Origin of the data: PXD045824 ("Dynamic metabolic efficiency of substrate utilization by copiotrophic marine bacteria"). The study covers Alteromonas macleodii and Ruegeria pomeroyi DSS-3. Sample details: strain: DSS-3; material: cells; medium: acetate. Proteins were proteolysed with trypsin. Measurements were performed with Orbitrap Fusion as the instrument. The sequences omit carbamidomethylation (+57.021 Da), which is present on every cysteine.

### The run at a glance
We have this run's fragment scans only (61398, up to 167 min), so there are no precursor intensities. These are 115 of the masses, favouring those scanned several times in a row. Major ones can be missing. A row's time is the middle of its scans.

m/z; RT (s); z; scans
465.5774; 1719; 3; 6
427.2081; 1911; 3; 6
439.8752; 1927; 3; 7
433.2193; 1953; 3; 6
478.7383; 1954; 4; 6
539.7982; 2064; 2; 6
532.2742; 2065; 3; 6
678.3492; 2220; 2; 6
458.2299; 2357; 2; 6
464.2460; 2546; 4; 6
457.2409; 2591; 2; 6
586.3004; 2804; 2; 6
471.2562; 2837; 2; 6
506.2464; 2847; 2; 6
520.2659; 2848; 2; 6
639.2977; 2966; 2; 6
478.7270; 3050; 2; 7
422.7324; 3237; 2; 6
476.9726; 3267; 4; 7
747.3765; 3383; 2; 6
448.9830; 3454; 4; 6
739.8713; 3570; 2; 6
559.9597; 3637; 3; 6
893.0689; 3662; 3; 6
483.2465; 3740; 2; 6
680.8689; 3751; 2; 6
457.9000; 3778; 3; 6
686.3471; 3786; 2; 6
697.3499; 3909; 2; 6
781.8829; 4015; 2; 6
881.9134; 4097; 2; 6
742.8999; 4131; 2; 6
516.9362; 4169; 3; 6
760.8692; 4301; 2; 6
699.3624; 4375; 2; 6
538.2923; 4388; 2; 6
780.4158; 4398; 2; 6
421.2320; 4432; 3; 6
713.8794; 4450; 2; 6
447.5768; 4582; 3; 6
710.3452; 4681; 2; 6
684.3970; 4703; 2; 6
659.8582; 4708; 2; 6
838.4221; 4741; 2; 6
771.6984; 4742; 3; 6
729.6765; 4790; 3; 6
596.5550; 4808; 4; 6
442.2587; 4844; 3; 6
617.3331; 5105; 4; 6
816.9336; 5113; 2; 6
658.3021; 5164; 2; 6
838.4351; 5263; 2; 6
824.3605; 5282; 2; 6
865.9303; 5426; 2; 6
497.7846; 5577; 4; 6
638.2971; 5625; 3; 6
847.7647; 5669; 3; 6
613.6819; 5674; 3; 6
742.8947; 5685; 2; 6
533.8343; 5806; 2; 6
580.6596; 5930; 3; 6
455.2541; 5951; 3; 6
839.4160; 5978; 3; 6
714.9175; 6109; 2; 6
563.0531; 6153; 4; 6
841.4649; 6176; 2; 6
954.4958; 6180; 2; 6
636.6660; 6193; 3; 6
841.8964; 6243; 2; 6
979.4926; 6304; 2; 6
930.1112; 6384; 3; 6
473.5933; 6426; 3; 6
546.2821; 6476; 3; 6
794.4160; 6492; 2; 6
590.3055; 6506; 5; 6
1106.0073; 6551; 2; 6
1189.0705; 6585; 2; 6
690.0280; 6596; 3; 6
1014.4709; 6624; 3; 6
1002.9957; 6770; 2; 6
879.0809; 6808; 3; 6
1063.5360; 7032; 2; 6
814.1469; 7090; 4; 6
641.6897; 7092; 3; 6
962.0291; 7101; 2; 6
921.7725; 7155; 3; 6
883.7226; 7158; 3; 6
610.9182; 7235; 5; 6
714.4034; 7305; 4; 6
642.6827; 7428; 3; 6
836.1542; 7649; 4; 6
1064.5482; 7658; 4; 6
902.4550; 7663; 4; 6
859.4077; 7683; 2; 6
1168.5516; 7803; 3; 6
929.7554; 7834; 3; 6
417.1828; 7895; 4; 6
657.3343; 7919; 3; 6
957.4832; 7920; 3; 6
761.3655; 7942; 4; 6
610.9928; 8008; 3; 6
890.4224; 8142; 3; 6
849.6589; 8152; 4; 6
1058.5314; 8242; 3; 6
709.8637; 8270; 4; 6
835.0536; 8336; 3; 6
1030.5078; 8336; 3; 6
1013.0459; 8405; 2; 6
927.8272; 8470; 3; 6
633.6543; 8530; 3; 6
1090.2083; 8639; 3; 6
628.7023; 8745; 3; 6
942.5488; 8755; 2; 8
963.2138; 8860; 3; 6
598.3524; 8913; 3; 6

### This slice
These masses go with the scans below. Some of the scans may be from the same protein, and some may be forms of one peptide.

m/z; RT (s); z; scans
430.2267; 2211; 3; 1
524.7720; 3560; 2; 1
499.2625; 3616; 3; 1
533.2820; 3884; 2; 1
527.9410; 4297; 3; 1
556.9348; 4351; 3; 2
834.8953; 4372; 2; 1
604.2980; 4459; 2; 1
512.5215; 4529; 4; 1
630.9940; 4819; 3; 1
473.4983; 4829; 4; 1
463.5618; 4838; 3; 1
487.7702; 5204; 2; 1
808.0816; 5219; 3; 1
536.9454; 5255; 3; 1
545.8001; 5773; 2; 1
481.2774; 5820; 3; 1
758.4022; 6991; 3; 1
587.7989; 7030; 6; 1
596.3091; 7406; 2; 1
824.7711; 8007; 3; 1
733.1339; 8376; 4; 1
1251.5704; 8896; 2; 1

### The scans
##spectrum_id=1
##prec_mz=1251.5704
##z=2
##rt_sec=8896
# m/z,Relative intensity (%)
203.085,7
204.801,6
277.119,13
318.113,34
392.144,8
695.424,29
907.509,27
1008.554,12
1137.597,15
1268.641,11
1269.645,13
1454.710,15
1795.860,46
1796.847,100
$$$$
Top hit: AMDFELPDEWMETPDLFLFR, probability 0.90
Protein: ATPase AAA-type core domain-containing protein (SPO3323, Q5LN89)
Fragment matches: y5 (695.42) | y7 (907.51) | y8 (1008.55) | y9 (1137.60) | y10 (1268.64) | y11 (1454.71) | y14 (1795.86) | b2 (203.09) | b3 (318.11) | FE internal (277.12) | DFE internal (392.14) | y10+i (1269.65)

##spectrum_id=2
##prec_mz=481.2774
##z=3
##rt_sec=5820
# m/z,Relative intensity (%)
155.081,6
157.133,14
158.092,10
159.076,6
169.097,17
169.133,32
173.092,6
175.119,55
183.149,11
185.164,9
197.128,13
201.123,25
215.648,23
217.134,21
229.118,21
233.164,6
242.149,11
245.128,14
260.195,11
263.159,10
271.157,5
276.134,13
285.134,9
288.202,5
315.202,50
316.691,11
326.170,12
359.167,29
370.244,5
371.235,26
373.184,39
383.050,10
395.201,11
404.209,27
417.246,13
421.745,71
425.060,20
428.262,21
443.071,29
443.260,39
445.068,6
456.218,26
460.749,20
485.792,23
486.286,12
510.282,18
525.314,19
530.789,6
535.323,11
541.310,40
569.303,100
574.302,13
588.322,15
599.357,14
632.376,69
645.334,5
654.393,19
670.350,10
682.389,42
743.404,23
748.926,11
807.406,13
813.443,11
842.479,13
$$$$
Top hit: SRDPLLQPFQLK, probability 0.99
Protein: N-methylproline demethylase, putative (SPO0166, Q5LWW9)
Fragment matches: y2 (260.20) | y4 (535.32) | y5 (632.38) | y5(2+) (316.69) | b3 (359.17) | b4 (456.22) | b5 (569.30) | b6 (682.39) | y3-18 (370.24) | y6-17 (743.40) | a5 (541.31) | a6 (654.39) | DPL internal (326.17) | QPF internal (373.18)

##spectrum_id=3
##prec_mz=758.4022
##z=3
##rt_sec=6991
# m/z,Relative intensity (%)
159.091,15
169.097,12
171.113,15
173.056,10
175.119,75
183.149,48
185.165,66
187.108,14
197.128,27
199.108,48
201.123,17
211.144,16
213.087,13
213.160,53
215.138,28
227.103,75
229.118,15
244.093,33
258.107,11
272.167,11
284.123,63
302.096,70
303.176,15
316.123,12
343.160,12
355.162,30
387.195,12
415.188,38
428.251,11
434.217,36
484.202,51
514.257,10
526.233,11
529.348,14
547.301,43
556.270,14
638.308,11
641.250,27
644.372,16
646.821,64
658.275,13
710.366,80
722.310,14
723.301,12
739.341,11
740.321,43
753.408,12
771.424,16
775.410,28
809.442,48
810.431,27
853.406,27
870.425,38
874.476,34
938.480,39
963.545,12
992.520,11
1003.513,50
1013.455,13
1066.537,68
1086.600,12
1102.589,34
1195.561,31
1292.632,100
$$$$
Top hit: VIASGLTEPIPEGAEVYLMQR, probability 0.99
Protein: ThiS family protein (SPOA0415, Q5LKG6)
Fragment matches: y1 (175.12) | y2 (303.18) | y3 (434.22) | y4 (547.30) | y5 (710.37) | y6 (809.44) | y7 (938.48) | y9 (1066.54) | y11 (1292.63) | y11(2+) (646.82) | b2 (213.16) | b5 (428.25) | b8 (771.42) | y11-17(2+) (638.31) | b8-18 (753.41) | b10-18 (963.55) | a2 (185.17) | GL internal (171.11) | PI-28 internal (183.15) | LT-18 internal (197.13) | EP-28 internal (199.11) | EV-28 internal (201.12) | PI internal (211.14) | LT internal (215.14) | EP internal (227.10) | EV internal (229.12) | EGA internal (258.11) | PEG internal (284.12) | PEGA internal (355.16) | PEGAE internal (484.20)

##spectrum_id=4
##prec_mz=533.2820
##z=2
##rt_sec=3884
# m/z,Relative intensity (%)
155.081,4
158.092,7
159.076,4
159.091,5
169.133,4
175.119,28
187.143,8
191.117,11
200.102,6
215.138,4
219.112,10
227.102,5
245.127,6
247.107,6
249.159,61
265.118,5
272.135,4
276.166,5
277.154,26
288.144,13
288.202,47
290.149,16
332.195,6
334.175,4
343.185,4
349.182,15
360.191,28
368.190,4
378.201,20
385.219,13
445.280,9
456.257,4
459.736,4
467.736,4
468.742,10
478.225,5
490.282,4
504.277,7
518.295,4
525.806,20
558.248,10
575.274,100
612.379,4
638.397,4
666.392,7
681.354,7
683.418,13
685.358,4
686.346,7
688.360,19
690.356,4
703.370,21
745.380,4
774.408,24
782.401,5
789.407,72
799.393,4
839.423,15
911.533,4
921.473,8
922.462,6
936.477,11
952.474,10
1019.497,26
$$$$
Top hit: LYTLPESSR, probability 0.99
Protein: Phytase-like domain-containing protein (SPO0125, Q5LWS5)
Fragment matches: y1 (175.12) | y3 (349.18) | y4 (478.23) | y5 (575.27) | y5(2+) (288.14) | y6 (688.36) | y7 (789.41) | y8 (952.47) | b2 (277.15) | b3 (378.20) | y1-17 (158.09) | y2-17 (245.13) | y5-17 (558.25) | y8-18(2+) (467.74) | b3-18 (360.19) | a2 (249.16) | TL-28 internal (187.14) | TL internal (215.14) | PE internal (227.10) | YT-18 internal (247.11) | YT internal (265.12)

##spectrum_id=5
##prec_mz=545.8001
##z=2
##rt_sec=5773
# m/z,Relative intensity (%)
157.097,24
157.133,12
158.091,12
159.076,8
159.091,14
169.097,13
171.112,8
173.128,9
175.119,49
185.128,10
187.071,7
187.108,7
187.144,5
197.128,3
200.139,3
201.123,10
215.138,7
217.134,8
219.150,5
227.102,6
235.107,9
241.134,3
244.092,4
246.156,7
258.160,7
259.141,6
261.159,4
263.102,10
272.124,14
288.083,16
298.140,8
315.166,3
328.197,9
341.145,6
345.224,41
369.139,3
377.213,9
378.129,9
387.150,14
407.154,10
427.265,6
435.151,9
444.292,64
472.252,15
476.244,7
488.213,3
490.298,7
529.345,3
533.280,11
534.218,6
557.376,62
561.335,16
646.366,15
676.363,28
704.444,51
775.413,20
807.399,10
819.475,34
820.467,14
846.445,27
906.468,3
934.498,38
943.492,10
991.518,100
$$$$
Top hit: VGDDFIVGLR, probability 0.99
Protein: N-methylproline demethylase, putative (SPO0166, Q5LWW9)
Fragment matches: y1 (175.12) | y3 (345.22) | y4 (444.29) | y5 (557.38) | y6 (704.44) | y7 (819.48) | y8 (934.50) | y9 (991.52) | b2 (157.10) | b3 (272.12) | b4 (387.15) | b5 (534.22) | y1-17 (158.09) | y3-17 (328.20) | y4-17 (427.27) | b4-18 (369.14) | GL internal (171.11) | DF-28 internal (235.11) | FI internal (261.16) | DF internal (263.10) | GDD internal (288.08) | DDF internal (378.13) | GDDF internal (435.15)

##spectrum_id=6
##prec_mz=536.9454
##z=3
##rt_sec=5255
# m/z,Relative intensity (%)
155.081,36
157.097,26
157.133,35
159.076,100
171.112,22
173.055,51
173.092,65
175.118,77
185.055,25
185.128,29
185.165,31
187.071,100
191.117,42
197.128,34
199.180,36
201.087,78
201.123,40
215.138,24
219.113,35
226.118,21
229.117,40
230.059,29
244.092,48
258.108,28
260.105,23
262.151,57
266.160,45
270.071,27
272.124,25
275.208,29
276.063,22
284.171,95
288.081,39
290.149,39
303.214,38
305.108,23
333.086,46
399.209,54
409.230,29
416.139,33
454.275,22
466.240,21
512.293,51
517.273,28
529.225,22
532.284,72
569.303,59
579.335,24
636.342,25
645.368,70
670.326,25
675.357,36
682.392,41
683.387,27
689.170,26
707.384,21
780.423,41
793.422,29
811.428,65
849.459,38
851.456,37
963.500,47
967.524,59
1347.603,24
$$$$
Top hit: DGDQIIGVEIDAVHK, probability 0.99
Protein: Phytase-like domain-containing protein (SPO0125, Q5LWS5)
Fragment matches: y2 (284.17) | y4 (454.28) | y5 (569.30) | y6 (682.39) | y7 (811.43) | y9 (967.52) | b2 (173.06) | b3 (288.08) | b4 (416.14) | b5 (529.23) | y2-18 (266.16) | y7-18 (793.42) | b3-18 (270.07)
Likely interfering peptide: CDGMALNGFLNDRK (3+), giving b2 (276.06) | y2 (303.21) | b3 (333.09) | y4 (532.28) | y5 (645.37) | y7 (849.46) | y8 (963.50)

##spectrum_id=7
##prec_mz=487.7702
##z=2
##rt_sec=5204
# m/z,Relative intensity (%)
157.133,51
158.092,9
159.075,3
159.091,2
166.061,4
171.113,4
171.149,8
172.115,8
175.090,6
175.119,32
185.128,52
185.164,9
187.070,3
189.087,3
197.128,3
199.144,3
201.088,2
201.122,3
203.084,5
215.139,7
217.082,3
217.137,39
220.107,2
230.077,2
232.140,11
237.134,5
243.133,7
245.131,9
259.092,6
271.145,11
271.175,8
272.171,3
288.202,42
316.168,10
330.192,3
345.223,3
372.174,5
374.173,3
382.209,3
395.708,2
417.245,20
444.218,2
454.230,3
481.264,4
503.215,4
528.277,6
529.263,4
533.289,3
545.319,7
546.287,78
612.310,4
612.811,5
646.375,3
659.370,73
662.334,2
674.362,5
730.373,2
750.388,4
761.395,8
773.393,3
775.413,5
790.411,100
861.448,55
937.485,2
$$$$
Top hit: LAMIEELR, probability 0.99
Protein: ATPase AAA-type core domain-containing protein (SPO3323, Q5LN89)
Fragment matches: y1 (175.12) | y2 (288.20) | y3 (417.25) | y4 (546.29) | y5 (659.37) | y5(2+) (330.19) | y6 (790.41) | y6(2+) (395.71) | y7 (861.45) | b2 (185.13) | b3 (316.17) | y1-17 (158.09) | y2-17 (271.18) | y4-18 (528.28) | y4-17 (529.26) | a2 (157.13) | AM-28 internal (175.09) | AM internal (203.08) | IE-28 internal (215.14) | MI-28 internal (217.14) | IE internal (243.13) | MI internal (245.13) | EE internal (259.09) | IEE internal (372.17) | MIE internal (374.17) | MIEE internal (503.22)

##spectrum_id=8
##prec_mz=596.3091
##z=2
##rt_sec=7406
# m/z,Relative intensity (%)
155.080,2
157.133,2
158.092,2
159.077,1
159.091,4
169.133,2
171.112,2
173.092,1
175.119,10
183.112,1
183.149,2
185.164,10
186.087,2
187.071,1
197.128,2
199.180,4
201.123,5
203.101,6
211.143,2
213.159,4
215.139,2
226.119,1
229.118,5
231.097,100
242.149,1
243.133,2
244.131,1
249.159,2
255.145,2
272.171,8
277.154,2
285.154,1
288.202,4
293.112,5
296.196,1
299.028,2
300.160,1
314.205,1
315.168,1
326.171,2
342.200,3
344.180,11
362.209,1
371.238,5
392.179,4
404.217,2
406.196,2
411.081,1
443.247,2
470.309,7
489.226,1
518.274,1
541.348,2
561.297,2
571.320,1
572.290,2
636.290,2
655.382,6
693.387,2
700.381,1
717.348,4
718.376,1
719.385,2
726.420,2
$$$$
Top hit: TELVEYLLPD, probability 0.90
Protein: Phytase-like domain-containing protein (SPO0125, Q5LWS5)
Fragment matches: b2 (231.10) | b3 (344.18) | b4 (443.25) | b5 (572.29) | b3-18 (326.17) | b6-18 (717.35) | a2 (203.10) | LP-28 internal (183.15) | LV-28 internal (185.16) | VE-28 internal (201.12) | LP internal (211.14) | LV internal (213.16) | EL-28 internal (215.14) | VE internal (229.12) | EL internal (243.13) | YL-28 internal (249.16) | YL internal (277.15) | EY internal (293.11) | ELV internal (342.20) | VEY internal (392.18) | EYL internal (406.20)

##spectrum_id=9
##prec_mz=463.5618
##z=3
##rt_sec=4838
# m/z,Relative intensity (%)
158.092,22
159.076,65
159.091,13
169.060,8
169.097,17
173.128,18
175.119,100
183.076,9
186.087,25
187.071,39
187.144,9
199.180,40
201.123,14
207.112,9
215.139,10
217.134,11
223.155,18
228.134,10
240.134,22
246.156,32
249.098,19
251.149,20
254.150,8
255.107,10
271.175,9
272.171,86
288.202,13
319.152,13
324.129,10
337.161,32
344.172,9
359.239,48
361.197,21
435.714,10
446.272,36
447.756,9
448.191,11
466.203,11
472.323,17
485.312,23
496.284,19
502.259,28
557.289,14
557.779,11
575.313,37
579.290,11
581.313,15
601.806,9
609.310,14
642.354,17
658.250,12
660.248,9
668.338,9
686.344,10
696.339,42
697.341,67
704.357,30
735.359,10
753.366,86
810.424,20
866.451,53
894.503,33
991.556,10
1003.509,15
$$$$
Top hit: GEAQHLGSFTWR, probability 0.99
Protein: Phytase-like domain-containing protein (SPO0125, Q5LWS5)
Fragment matches: y1 (175.12) | y2 (361.20) | y4 (609.31) | y5 (696.34) | y6 (753.37) | y7 (866.45) | y8 (1003.51) | y8(2+) (502.26) | y10(2+) (601.81) | b2 (187.07) | y1-17 (158.09) | y2-17 (344.17) | y6-18 (735.36) | y9-17(2+) (557.78) | b2-18 (169.06) | a2 (159.08) | AQH internal (337.16) | imm. W (159.09)
Likely interfering peptide: ADHAALPGHPAIGATLALR (4+), giving y2 (288.20) | b3 (324.13) | y3 (359.24) | b5 (466.20) | y4 (472.32) | b6 (579.29)

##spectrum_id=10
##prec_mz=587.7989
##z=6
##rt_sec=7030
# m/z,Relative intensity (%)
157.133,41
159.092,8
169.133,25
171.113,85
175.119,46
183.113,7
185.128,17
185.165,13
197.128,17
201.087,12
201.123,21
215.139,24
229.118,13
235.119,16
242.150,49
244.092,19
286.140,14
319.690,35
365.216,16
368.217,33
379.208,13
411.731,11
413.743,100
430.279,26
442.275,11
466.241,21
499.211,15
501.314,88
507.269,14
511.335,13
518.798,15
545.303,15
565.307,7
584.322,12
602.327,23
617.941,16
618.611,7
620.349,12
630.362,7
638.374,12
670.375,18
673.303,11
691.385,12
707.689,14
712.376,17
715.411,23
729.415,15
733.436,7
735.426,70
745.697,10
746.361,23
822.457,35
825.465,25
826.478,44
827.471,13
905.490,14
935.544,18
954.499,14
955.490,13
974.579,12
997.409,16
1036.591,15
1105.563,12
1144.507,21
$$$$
Top hit: not identified

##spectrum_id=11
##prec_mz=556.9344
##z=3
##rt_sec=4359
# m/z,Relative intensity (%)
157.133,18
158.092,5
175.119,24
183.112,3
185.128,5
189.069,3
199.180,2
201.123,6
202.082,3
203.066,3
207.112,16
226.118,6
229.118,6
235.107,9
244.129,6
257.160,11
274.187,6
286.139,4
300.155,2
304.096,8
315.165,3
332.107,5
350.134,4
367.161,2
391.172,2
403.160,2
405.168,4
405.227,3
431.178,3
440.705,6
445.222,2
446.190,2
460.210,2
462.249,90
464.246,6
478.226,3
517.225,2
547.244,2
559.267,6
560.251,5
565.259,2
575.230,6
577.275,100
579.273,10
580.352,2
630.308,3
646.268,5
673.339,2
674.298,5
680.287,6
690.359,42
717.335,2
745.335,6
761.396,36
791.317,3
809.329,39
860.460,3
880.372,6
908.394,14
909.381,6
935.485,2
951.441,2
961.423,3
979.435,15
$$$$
Top hit: YADKSDEVAIDGMVR, probability 0.99
Protein: ATPase AAA-type core domain-containing protein (SPO3323, Q5LN89)
Fragment matches: y1 (175.12) | y2 (274.19) | y3 (405.23) | y4 (462.25) | y5 (577.28) | y6 (690.36) | y7 (761.40) | y8 (860.46) | b2 (235.11) | b3 (350.13) | b4 (478.23) | b5 (565.26) | b6 (680.29) | b7 (809.33) | b7(2+) (405.17) | b8 (908.39) | b9 (979.44) | y1-17 (158.09) | y2-17 (257.16) | y4-17 (445.22) | y5-18 (559.27) | y5-17 (560.25) | b5-18 (547.24) | b7-18 (791.32) | b8-17(2+) (446.19) | b9-18 (961.42) | a2 (207.11) | a9 (951.44) | AI-28 internal (157.13) | AI internal (185.13) | GM internal (189.07) | EV-28 internal (201.12) | SD internal (203.07) | EV internal (229.12) | DK internal (244.13) | IDG internal (286.14) | EVA internal (300.16) | DGM internal (304.10) | ADK internal (315.17) | SDE internal (332.11) | SDEV internal (431.18)

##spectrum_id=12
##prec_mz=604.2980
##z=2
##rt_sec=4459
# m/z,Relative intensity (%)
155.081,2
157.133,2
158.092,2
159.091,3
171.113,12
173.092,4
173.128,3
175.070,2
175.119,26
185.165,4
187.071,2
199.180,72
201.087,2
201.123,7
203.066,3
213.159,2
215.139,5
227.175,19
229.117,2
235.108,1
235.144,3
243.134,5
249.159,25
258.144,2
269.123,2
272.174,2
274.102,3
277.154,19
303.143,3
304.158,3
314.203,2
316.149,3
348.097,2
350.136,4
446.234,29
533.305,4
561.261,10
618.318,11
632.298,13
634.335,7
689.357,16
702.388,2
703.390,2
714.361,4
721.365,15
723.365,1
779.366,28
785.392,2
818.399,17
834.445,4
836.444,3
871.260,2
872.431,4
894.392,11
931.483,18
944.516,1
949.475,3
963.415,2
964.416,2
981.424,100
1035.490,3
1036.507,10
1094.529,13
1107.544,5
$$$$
Top hit: IISDFADAAER, probability 0.99
Protein: N-methylproline demethylase, putative (SPO0166, Q5LWW9)
Fragment matches: y1 (175.12) | y2 (304.16) | y4 (446.23) | y5 (561.26) | y6 (632.30) | y7 (779.37) | y8 (894.39) | y9 (981.42) | b2 (227.18) | b3 (314.20) | y1-17 (158.09) | y9-18 (963.42) | a2 (199.18) | AE-28 internal (173.09) | IS-28 internal (173.13) | SD-28 internal (175.07) | AD internal (187.07) | AE internal (201.09) | IS internal (201.12) | SD internal (203.07) | ISD internal (316.15) | SDF internal (350.14) | y9-18+i (964.42)
Likely interfering peptide: IYIEAGSGIER (2+), giving b2 (277.15) | y6 (618.32) | y7 (689.36) | y8 (818.40) | y9 (931.48)

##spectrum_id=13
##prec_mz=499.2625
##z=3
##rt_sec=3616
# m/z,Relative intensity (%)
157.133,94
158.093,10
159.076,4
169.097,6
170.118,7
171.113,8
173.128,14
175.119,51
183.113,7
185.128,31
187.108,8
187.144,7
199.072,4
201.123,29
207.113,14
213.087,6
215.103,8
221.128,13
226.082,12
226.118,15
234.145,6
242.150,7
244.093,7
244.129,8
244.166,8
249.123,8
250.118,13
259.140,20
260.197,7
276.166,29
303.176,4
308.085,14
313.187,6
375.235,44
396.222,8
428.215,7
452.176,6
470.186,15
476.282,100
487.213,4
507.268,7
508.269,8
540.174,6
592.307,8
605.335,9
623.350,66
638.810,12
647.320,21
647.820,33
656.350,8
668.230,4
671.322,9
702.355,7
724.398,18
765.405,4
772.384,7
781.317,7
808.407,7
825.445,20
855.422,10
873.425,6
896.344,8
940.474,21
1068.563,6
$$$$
Top hit: ALQDKDTTFTVTR, probability 0.99
Protein: N-methylproline demethylase, putative (SPO0166, Q5LWW9)
Fragment matches: y1 (175.12) | y2 (276.17) | y3 (375.24) | y4 (476.28) | y5 (623.35) | y6 (724.40) | y7 (825.45) | y8 (940.47) | y9 (1068.56) | y10(2+) (592.31) | b2 (185.13) | b3 (313.19) | b4 (428.22) | b7 (772.38) | b8 (873.43) | y1-17 (158.09) | y2-17 (259.14) | y5-18 (605.34) | y5-18(2+) (303.18) | y11-18(2+) (647.32) | y11-17(2+) (647.82) | b8-18 (855.42) | a2 (157.13) | TV-28 internal (173.13) | TV-18 internal (183.11) | TV internal (201.12) | TF-28 internal (221.13) | LQ internal (242.15) | QD internal (244.09) | DK internal (244.13) | TF internal (249.12) | QDKD internal (487.21)

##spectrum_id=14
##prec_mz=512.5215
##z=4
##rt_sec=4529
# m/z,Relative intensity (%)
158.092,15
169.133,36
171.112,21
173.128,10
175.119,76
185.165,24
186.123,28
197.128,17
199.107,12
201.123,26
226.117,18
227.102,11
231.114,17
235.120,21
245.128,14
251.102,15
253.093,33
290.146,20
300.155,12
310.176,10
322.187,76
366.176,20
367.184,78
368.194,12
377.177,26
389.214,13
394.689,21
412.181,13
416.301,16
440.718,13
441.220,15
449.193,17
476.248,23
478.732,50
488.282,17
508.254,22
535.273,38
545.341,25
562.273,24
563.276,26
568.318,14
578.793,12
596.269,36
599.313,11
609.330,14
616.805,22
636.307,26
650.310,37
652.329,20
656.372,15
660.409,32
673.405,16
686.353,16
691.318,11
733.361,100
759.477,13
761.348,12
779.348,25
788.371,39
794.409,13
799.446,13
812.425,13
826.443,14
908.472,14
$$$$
Top hit: HDIPLGAHDLYAAQEIKR, probability 0.99
Protein: ATPase AAA-type core domain-containing protein (SPO3323, Q5LN89)
Fragment matches: y1 (175.12) | y3 (416.30) | y4 (545.34) | y5 (673.41) | b2 (253.09) | b3 (366.18) | b9(2+) (478.73) | b10(2+) (535.27) | b11(2+) (616.81) | b12(2+) (652.33) | y1-17 (158.09) | y5-17 (656.37) | b7-18 (686.35)

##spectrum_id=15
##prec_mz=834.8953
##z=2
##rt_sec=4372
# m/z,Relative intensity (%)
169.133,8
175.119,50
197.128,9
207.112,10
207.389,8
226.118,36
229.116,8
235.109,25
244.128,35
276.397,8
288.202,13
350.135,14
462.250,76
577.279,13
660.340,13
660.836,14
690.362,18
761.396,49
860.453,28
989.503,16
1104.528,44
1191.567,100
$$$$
Same neutral mass as scan 11, at another charge and at about the same time. Shared peaks include that scan's b2, b3, y1, y4, y5, y6, y7 and y8.
Top hit: YADKSDEVAIDGMVR, probability 0.99
Protein: ATPase AAA-type core domain-containing protein (SPO3323, Q5LN89)
Fragment matches: y1 (175.12) | y4 (462.25) | y5 (577.28) | y6 (690.36) | y7 (761.40) | y8 (860.45) | y9 (989.50) | y10 (1104.53) | y11 (1191.57) | y12(2+) (660.34) | b2 (235.11) | b3 (350.14) | a2 (207.11) | EV internal (229.12) | DK internal (244.13)

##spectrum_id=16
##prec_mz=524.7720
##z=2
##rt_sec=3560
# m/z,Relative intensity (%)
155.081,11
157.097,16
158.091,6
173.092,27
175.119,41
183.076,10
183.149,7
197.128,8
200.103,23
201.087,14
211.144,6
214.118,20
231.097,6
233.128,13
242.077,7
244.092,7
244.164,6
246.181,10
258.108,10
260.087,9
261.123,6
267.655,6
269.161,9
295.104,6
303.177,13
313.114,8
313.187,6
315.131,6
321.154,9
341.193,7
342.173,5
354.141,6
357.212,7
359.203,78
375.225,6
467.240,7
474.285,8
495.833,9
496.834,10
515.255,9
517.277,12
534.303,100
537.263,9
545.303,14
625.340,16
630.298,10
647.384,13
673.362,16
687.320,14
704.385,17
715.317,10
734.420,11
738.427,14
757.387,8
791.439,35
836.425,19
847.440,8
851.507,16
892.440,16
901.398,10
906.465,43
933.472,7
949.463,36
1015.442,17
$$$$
Top hit: AADGSIPVYR, probability 0.99
Protein: Phytase-like domain-containing protein (SPO0125, Q5LWS5)
Fragment matches: y1 (175.12) | y4 (534.30) | y5 (647.38) | y6 (734.42) | y7 (791.44) | y8 (906.47) | b3 (258.11) | b4 (315.13) | y1-17 (158.09) | y2-17 (321.15) | y4-17 (517.28) | y6-17(2+) (359.20) | DGS-18 internal (242.08) | ADG internal (244.09) | DGS internal (260.09)

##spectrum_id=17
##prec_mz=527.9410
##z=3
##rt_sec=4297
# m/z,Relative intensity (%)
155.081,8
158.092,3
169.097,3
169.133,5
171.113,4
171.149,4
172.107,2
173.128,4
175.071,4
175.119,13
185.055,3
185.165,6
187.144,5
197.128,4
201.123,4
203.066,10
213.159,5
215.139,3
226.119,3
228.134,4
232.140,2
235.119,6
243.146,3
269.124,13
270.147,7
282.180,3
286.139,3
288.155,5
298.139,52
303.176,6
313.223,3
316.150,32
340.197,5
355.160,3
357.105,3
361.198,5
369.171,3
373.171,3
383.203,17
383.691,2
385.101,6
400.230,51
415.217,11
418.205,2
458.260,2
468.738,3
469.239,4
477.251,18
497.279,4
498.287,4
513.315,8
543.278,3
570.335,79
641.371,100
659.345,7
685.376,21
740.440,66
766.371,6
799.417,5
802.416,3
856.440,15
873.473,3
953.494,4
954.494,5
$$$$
Top hit: ELTMPHTIPSAQTR, probability 0.55
Protein: N-methylproline demethylase, putative (SPO0166, Q5LWW9), if the peptide is right
Fragment matches: y1 (175.12) | y6 (659.35) | y8 (873.47) | y1-17 (158.09) | y8-17 (856.44) | a2 (215.14)
Likely interfering peptide: DSIVAGIPAGR (2+), giving b2 (203.07) | y2 (232.14) | y3 (303.18) | b3 (316.15) | y4 (400.23) | b4 (415.22) | y5 (513.32) | b6 (543.28) | y6 (570.34) | y7 (641.37) | y8 (740.44)

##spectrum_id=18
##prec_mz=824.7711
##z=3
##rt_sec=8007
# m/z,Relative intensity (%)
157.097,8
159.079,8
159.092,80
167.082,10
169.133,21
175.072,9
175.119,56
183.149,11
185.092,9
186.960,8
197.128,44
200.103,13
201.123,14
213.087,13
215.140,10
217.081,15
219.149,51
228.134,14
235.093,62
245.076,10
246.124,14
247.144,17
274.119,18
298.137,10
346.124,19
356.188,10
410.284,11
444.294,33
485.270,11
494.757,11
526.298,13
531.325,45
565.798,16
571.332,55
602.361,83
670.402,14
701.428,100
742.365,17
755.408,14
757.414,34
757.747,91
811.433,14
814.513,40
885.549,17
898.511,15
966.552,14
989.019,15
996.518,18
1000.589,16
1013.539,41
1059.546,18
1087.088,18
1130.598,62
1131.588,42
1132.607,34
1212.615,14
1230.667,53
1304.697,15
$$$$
Top hit: DSPPVFNNILAYKDEVVPWIR, probability 0.90
Protein: N-methylproline demethylase, putative (SPO0166, Q5LWW9)
Fragment matches: y1 (175.12) | y4 (571.33) | y5 (670.40) | y7 (898.51) | y8 (1013.54) | y10 (1304.70) | y18(2+) (1087.09) | y19(3+) (757.41) | y8-17 (996.52) | a2 (175.07) | imm. W (159.09) | y19(3+)+i (757.75)

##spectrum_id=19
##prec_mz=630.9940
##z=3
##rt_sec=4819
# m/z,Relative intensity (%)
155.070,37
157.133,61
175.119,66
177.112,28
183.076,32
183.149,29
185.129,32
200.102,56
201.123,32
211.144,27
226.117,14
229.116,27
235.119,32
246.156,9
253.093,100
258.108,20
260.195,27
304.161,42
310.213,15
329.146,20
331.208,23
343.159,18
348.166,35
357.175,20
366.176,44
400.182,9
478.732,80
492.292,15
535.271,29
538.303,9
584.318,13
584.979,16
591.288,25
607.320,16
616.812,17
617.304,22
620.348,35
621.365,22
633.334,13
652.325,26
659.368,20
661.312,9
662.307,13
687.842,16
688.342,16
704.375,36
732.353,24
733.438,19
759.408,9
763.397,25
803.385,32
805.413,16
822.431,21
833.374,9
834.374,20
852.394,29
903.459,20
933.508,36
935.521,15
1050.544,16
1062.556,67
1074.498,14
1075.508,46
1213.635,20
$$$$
Compared with scan 14, the neutral mass is about 156.10 Da lighter. The peaks in common include scan 14's b2, b3, b9(2+), b10(2+), b11(2+) and b12(2+).
Top hit: HDIPLGAHDLYAAQEIK, probability 0.99
Protein: ATPase AAA-type core domain-containing protein (SPO3323, Q5LN89)
Fragment matches: y2 (260.20) | y6 (659.37) | y7 (822.43) | y8 (935.52) | y9 (1050.54) | y14(2+) (763.40) | b2 (253.09) | b3 (366.18) | b6 (633.33) | b7 (704.38) | b9(2+) (478.73) | b10(2+) (535.27) | b11(2+) (616.81) | b12(2+) (652.33) | b13(2+) (687.84) | y7-17 (805.41) | b3-18 (348.17) | AQE internal (329.15) | AAQE internal (400.18) | PLGAHD internal (591.29) | b13(2+)+i (688.34)

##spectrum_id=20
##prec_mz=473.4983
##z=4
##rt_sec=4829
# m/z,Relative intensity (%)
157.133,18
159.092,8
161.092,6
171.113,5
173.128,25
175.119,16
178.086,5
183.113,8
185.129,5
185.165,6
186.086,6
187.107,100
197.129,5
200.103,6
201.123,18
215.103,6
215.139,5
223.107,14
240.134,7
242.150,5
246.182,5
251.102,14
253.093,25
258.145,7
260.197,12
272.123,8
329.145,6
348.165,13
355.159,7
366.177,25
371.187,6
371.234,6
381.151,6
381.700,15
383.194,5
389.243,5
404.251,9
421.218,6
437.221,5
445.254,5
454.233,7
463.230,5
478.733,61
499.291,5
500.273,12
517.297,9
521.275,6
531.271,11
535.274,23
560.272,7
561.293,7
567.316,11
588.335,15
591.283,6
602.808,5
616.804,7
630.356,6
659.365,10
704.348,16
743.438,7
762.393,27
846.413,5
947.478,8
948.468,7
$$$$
Same neutral mass as scan 19, at another charge and at about the same time. The peaks in common include scan 19's b2, b3, b9(2+), b10(2+), b11(2+), y2 and y6.
Top hit: HDIPLGAHDLYAAQEIK, probability 0.99
Protein: ATPase AAA-type core domain-containing protein (SPO3323, Q5LN89)
Fragment matches: y2 (260.20) | y3 (389.24) | y4 (517.30) | y5 (588.34) | y6 (659.37) | b2 (253.09) | b3 (366.18) | b4 (463.23) | b8(2+) (421.22) | b9(2+) (478.73) | b10(2+) (535.27) | b11(2+) (616.80) | y4-18 (499.29) | y4-17 (500.27) | b3-18 (348.17) | LGA internal (242.15) | AQE internal (329.15) | GAHD internal (381.15) | PLGAHD internal (591.28)

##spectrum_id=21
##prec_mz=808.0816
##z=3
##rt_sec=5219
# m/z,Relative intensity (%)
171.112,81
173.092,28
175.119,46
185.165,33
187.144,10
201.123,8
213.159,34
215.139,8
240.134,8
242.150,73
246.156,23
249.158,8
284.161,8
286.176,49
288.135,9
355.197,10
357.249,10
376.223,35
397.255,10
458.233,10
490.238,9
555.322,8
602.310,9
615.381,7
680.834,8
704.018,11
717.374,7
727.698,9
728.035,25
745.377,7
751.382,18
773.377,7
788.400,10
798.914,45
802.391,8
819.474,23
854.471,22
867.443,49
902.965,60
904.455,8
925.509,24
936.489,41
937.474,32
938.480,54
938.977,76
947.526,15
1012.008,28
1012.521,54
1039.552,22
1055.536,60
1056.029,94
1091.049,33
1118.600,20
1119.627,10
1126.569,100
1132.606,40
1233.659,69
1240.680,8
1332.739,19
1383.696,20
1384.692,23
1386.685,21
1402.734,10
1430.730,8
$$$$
Top hit: AVAASFAAHGRPQEAGLAQVWER, probability 0.99
Protein: ATPase AAA-type core domain-containing protein (SPO3323, Q5LN89)
Fragment matches: y1 (175.12) | y3 (490.24) | y5 (717.37) | y6 (788.40) | y12 (1383.70) | y14(2+) (798.91) | y15(2+) (867.44) | y16(2+) (902.97) | y17(2+) (938.48) | y18(2+) (1012.01) | y19(2+) (1055.54) | y20(2+) (1091.05) | y20(3+) (727.70) | y21(2+) (1126.57) | y21(3+) (751.38) | b2 (171.11) | b3 (242.15) | b11 (1039.55) | y9-17 (1012.52) | y17(2+)+i (938.98) | y19(2+)+i (1056.03) | y12+i (1384.69)

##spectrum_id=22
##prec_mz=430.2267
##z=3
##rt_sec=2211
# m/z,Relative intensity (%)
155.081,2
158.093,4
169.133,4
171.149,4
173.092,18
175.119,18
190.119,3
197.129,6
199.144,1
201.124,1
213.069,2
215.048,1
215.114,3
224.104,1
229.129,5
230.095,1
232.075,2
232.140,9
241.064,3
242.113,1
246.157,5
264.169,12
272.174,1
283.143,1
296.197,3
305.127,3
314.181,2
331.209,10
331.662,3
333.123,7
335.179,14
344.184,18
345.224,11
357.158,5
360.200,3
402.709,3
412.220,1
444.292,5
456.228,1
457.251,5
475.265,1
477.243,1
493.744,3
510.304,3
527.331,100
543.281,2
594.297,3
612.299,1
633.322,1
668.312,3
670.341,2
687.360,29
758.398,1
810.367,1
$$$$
Top hit: not identified

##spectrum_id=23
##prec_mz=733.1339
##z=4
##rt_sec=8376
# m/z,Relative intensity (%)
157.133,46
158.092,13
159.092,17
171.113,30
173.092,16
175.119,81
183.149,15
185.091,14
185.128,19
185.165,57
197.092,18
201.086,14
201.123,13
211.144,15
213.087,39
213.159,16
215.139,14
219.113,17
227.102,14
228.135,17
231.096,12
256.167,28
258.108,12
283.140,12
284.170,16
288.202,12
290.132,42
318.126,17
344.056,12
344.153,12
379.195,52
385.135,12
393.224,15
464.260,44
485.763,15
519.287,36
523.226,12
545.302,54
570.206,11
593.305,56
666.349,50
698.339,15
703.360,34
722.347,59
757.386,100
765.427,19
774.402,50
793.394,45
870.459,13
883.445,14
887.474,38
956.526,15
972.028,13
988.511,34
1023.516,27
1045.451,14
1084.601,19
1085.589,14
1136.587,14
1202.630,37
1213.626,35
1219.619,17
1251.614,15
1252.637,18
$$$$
Top hit: unassigned

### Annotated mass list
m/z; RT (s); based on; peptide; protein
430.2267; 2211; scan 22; not assigned; -
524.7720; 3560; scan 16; AADGSIPVYR; Phytase-like domain-containing protein (Q5LWS5)
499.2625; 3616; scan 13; ALQDKDTTFTVTR; N-methylproline demethylase, putative (Q5LWW9)
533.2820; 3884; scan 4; LYTLPESSR; Phytase-like domain-containing protein (Q5LWS5)
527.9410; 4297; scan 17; ELTMPHTIPSAQTR (uncertain); N-methylproline demethylase, putative (Q5LWW9), if the peptide is right
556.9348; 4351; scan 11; YADKSDEVAIDGMVR; ATPase AAA-type core domain-containing protein (Q5LN89)
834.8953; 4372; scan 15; YADKSDEVAIDGMVR; ATPase AAA-type core domain-containing protein (Q5LN89)
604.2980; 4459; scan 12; IISDFADAAER; N-methylproline demethylase, putative (Q5LWW9)
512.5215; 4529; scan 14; HDIPLGAHDLYAAQEIKR; ATPase AAA-type core domain-containing protein (Q5LN89)
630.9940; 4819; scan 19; HDIPLGAHDLYAAQEIK; ATPase AAA-type core domain-containing protein (Q5LN89)
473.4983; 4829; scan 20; HDIPLGAHDLYAAQEIK; ATPase AAA-type core domain-containing protein (Q5LN89)
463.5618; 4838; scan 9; GEAQHLGSFTWR; Phytase-like domain-containing protein (Q5LWS5)
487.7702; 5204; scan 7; LAMIEELR; ATPase AAA-type core domain-containing protein (Q5LN89)
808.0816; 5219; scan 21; AVAASFAAHGRPQEAGLAQVWER; ATPase AAA-type core domain-containing protein (Q5LN89)
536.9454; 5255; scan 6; DGDQIIGVEIDAVHK; Phytase-like domain-containing protein (Q5LWS5)
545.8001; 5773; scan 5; VGDDFIVGLR; N-methylproline demethylase, putative (Q5LWW9)
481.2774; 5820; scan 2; SRDPLLQPFQLK; N-methylproline demethylase, putative (Q5LWW9)
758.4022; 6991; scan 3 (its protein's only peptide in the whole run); VIASGLTEPIPEGAEVYLMQR; ThiS family protein (Q5LKG6) (rests on one peptide)
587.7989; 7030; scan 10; not assigned; -
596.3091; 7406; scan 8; TELVEYLLPD; Phytase-like domain-containing protein (Q5LWS5)
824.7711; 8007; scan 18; DSPPVFNNILAYKDEVVPWIR; N-methylproline demethylase, putative (Q5LWW9)
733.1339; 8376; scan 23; not assigned; -
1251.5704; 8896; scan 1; AMDFELPDEWMETPDLFLFR; ATPase AAA-type core domain-containing protein (Q5LN89)

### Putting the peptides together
- Scans 1, 7, 11, 14, 15, 19, 20 and 21: 6 peptides of ATPase AAA-type core domain-containing protein (SPO3323, Q5LN89). These scans cover residues 476-516, 560-579, 585-592 and 614-628 of its 645 residues.
- Scans 2, 5, 12, 13 and 18: 5 peptides of N-methylproline demethylase, putative (SPO0166, Q5LWW9). These scans cover residues 2-13, 66-86, 146-156, 212-221 and 562-574 of its 681 residues. Scan 17 may belong here too.
- Scans 4, 6, 8, 9 and 16: 5 peptides of Phytase-like domain-containing protein (SPO0125, Q5LWS5). These scans cover residues 25-36, 74-88, 164-182 and 285-294 of its 294 residues.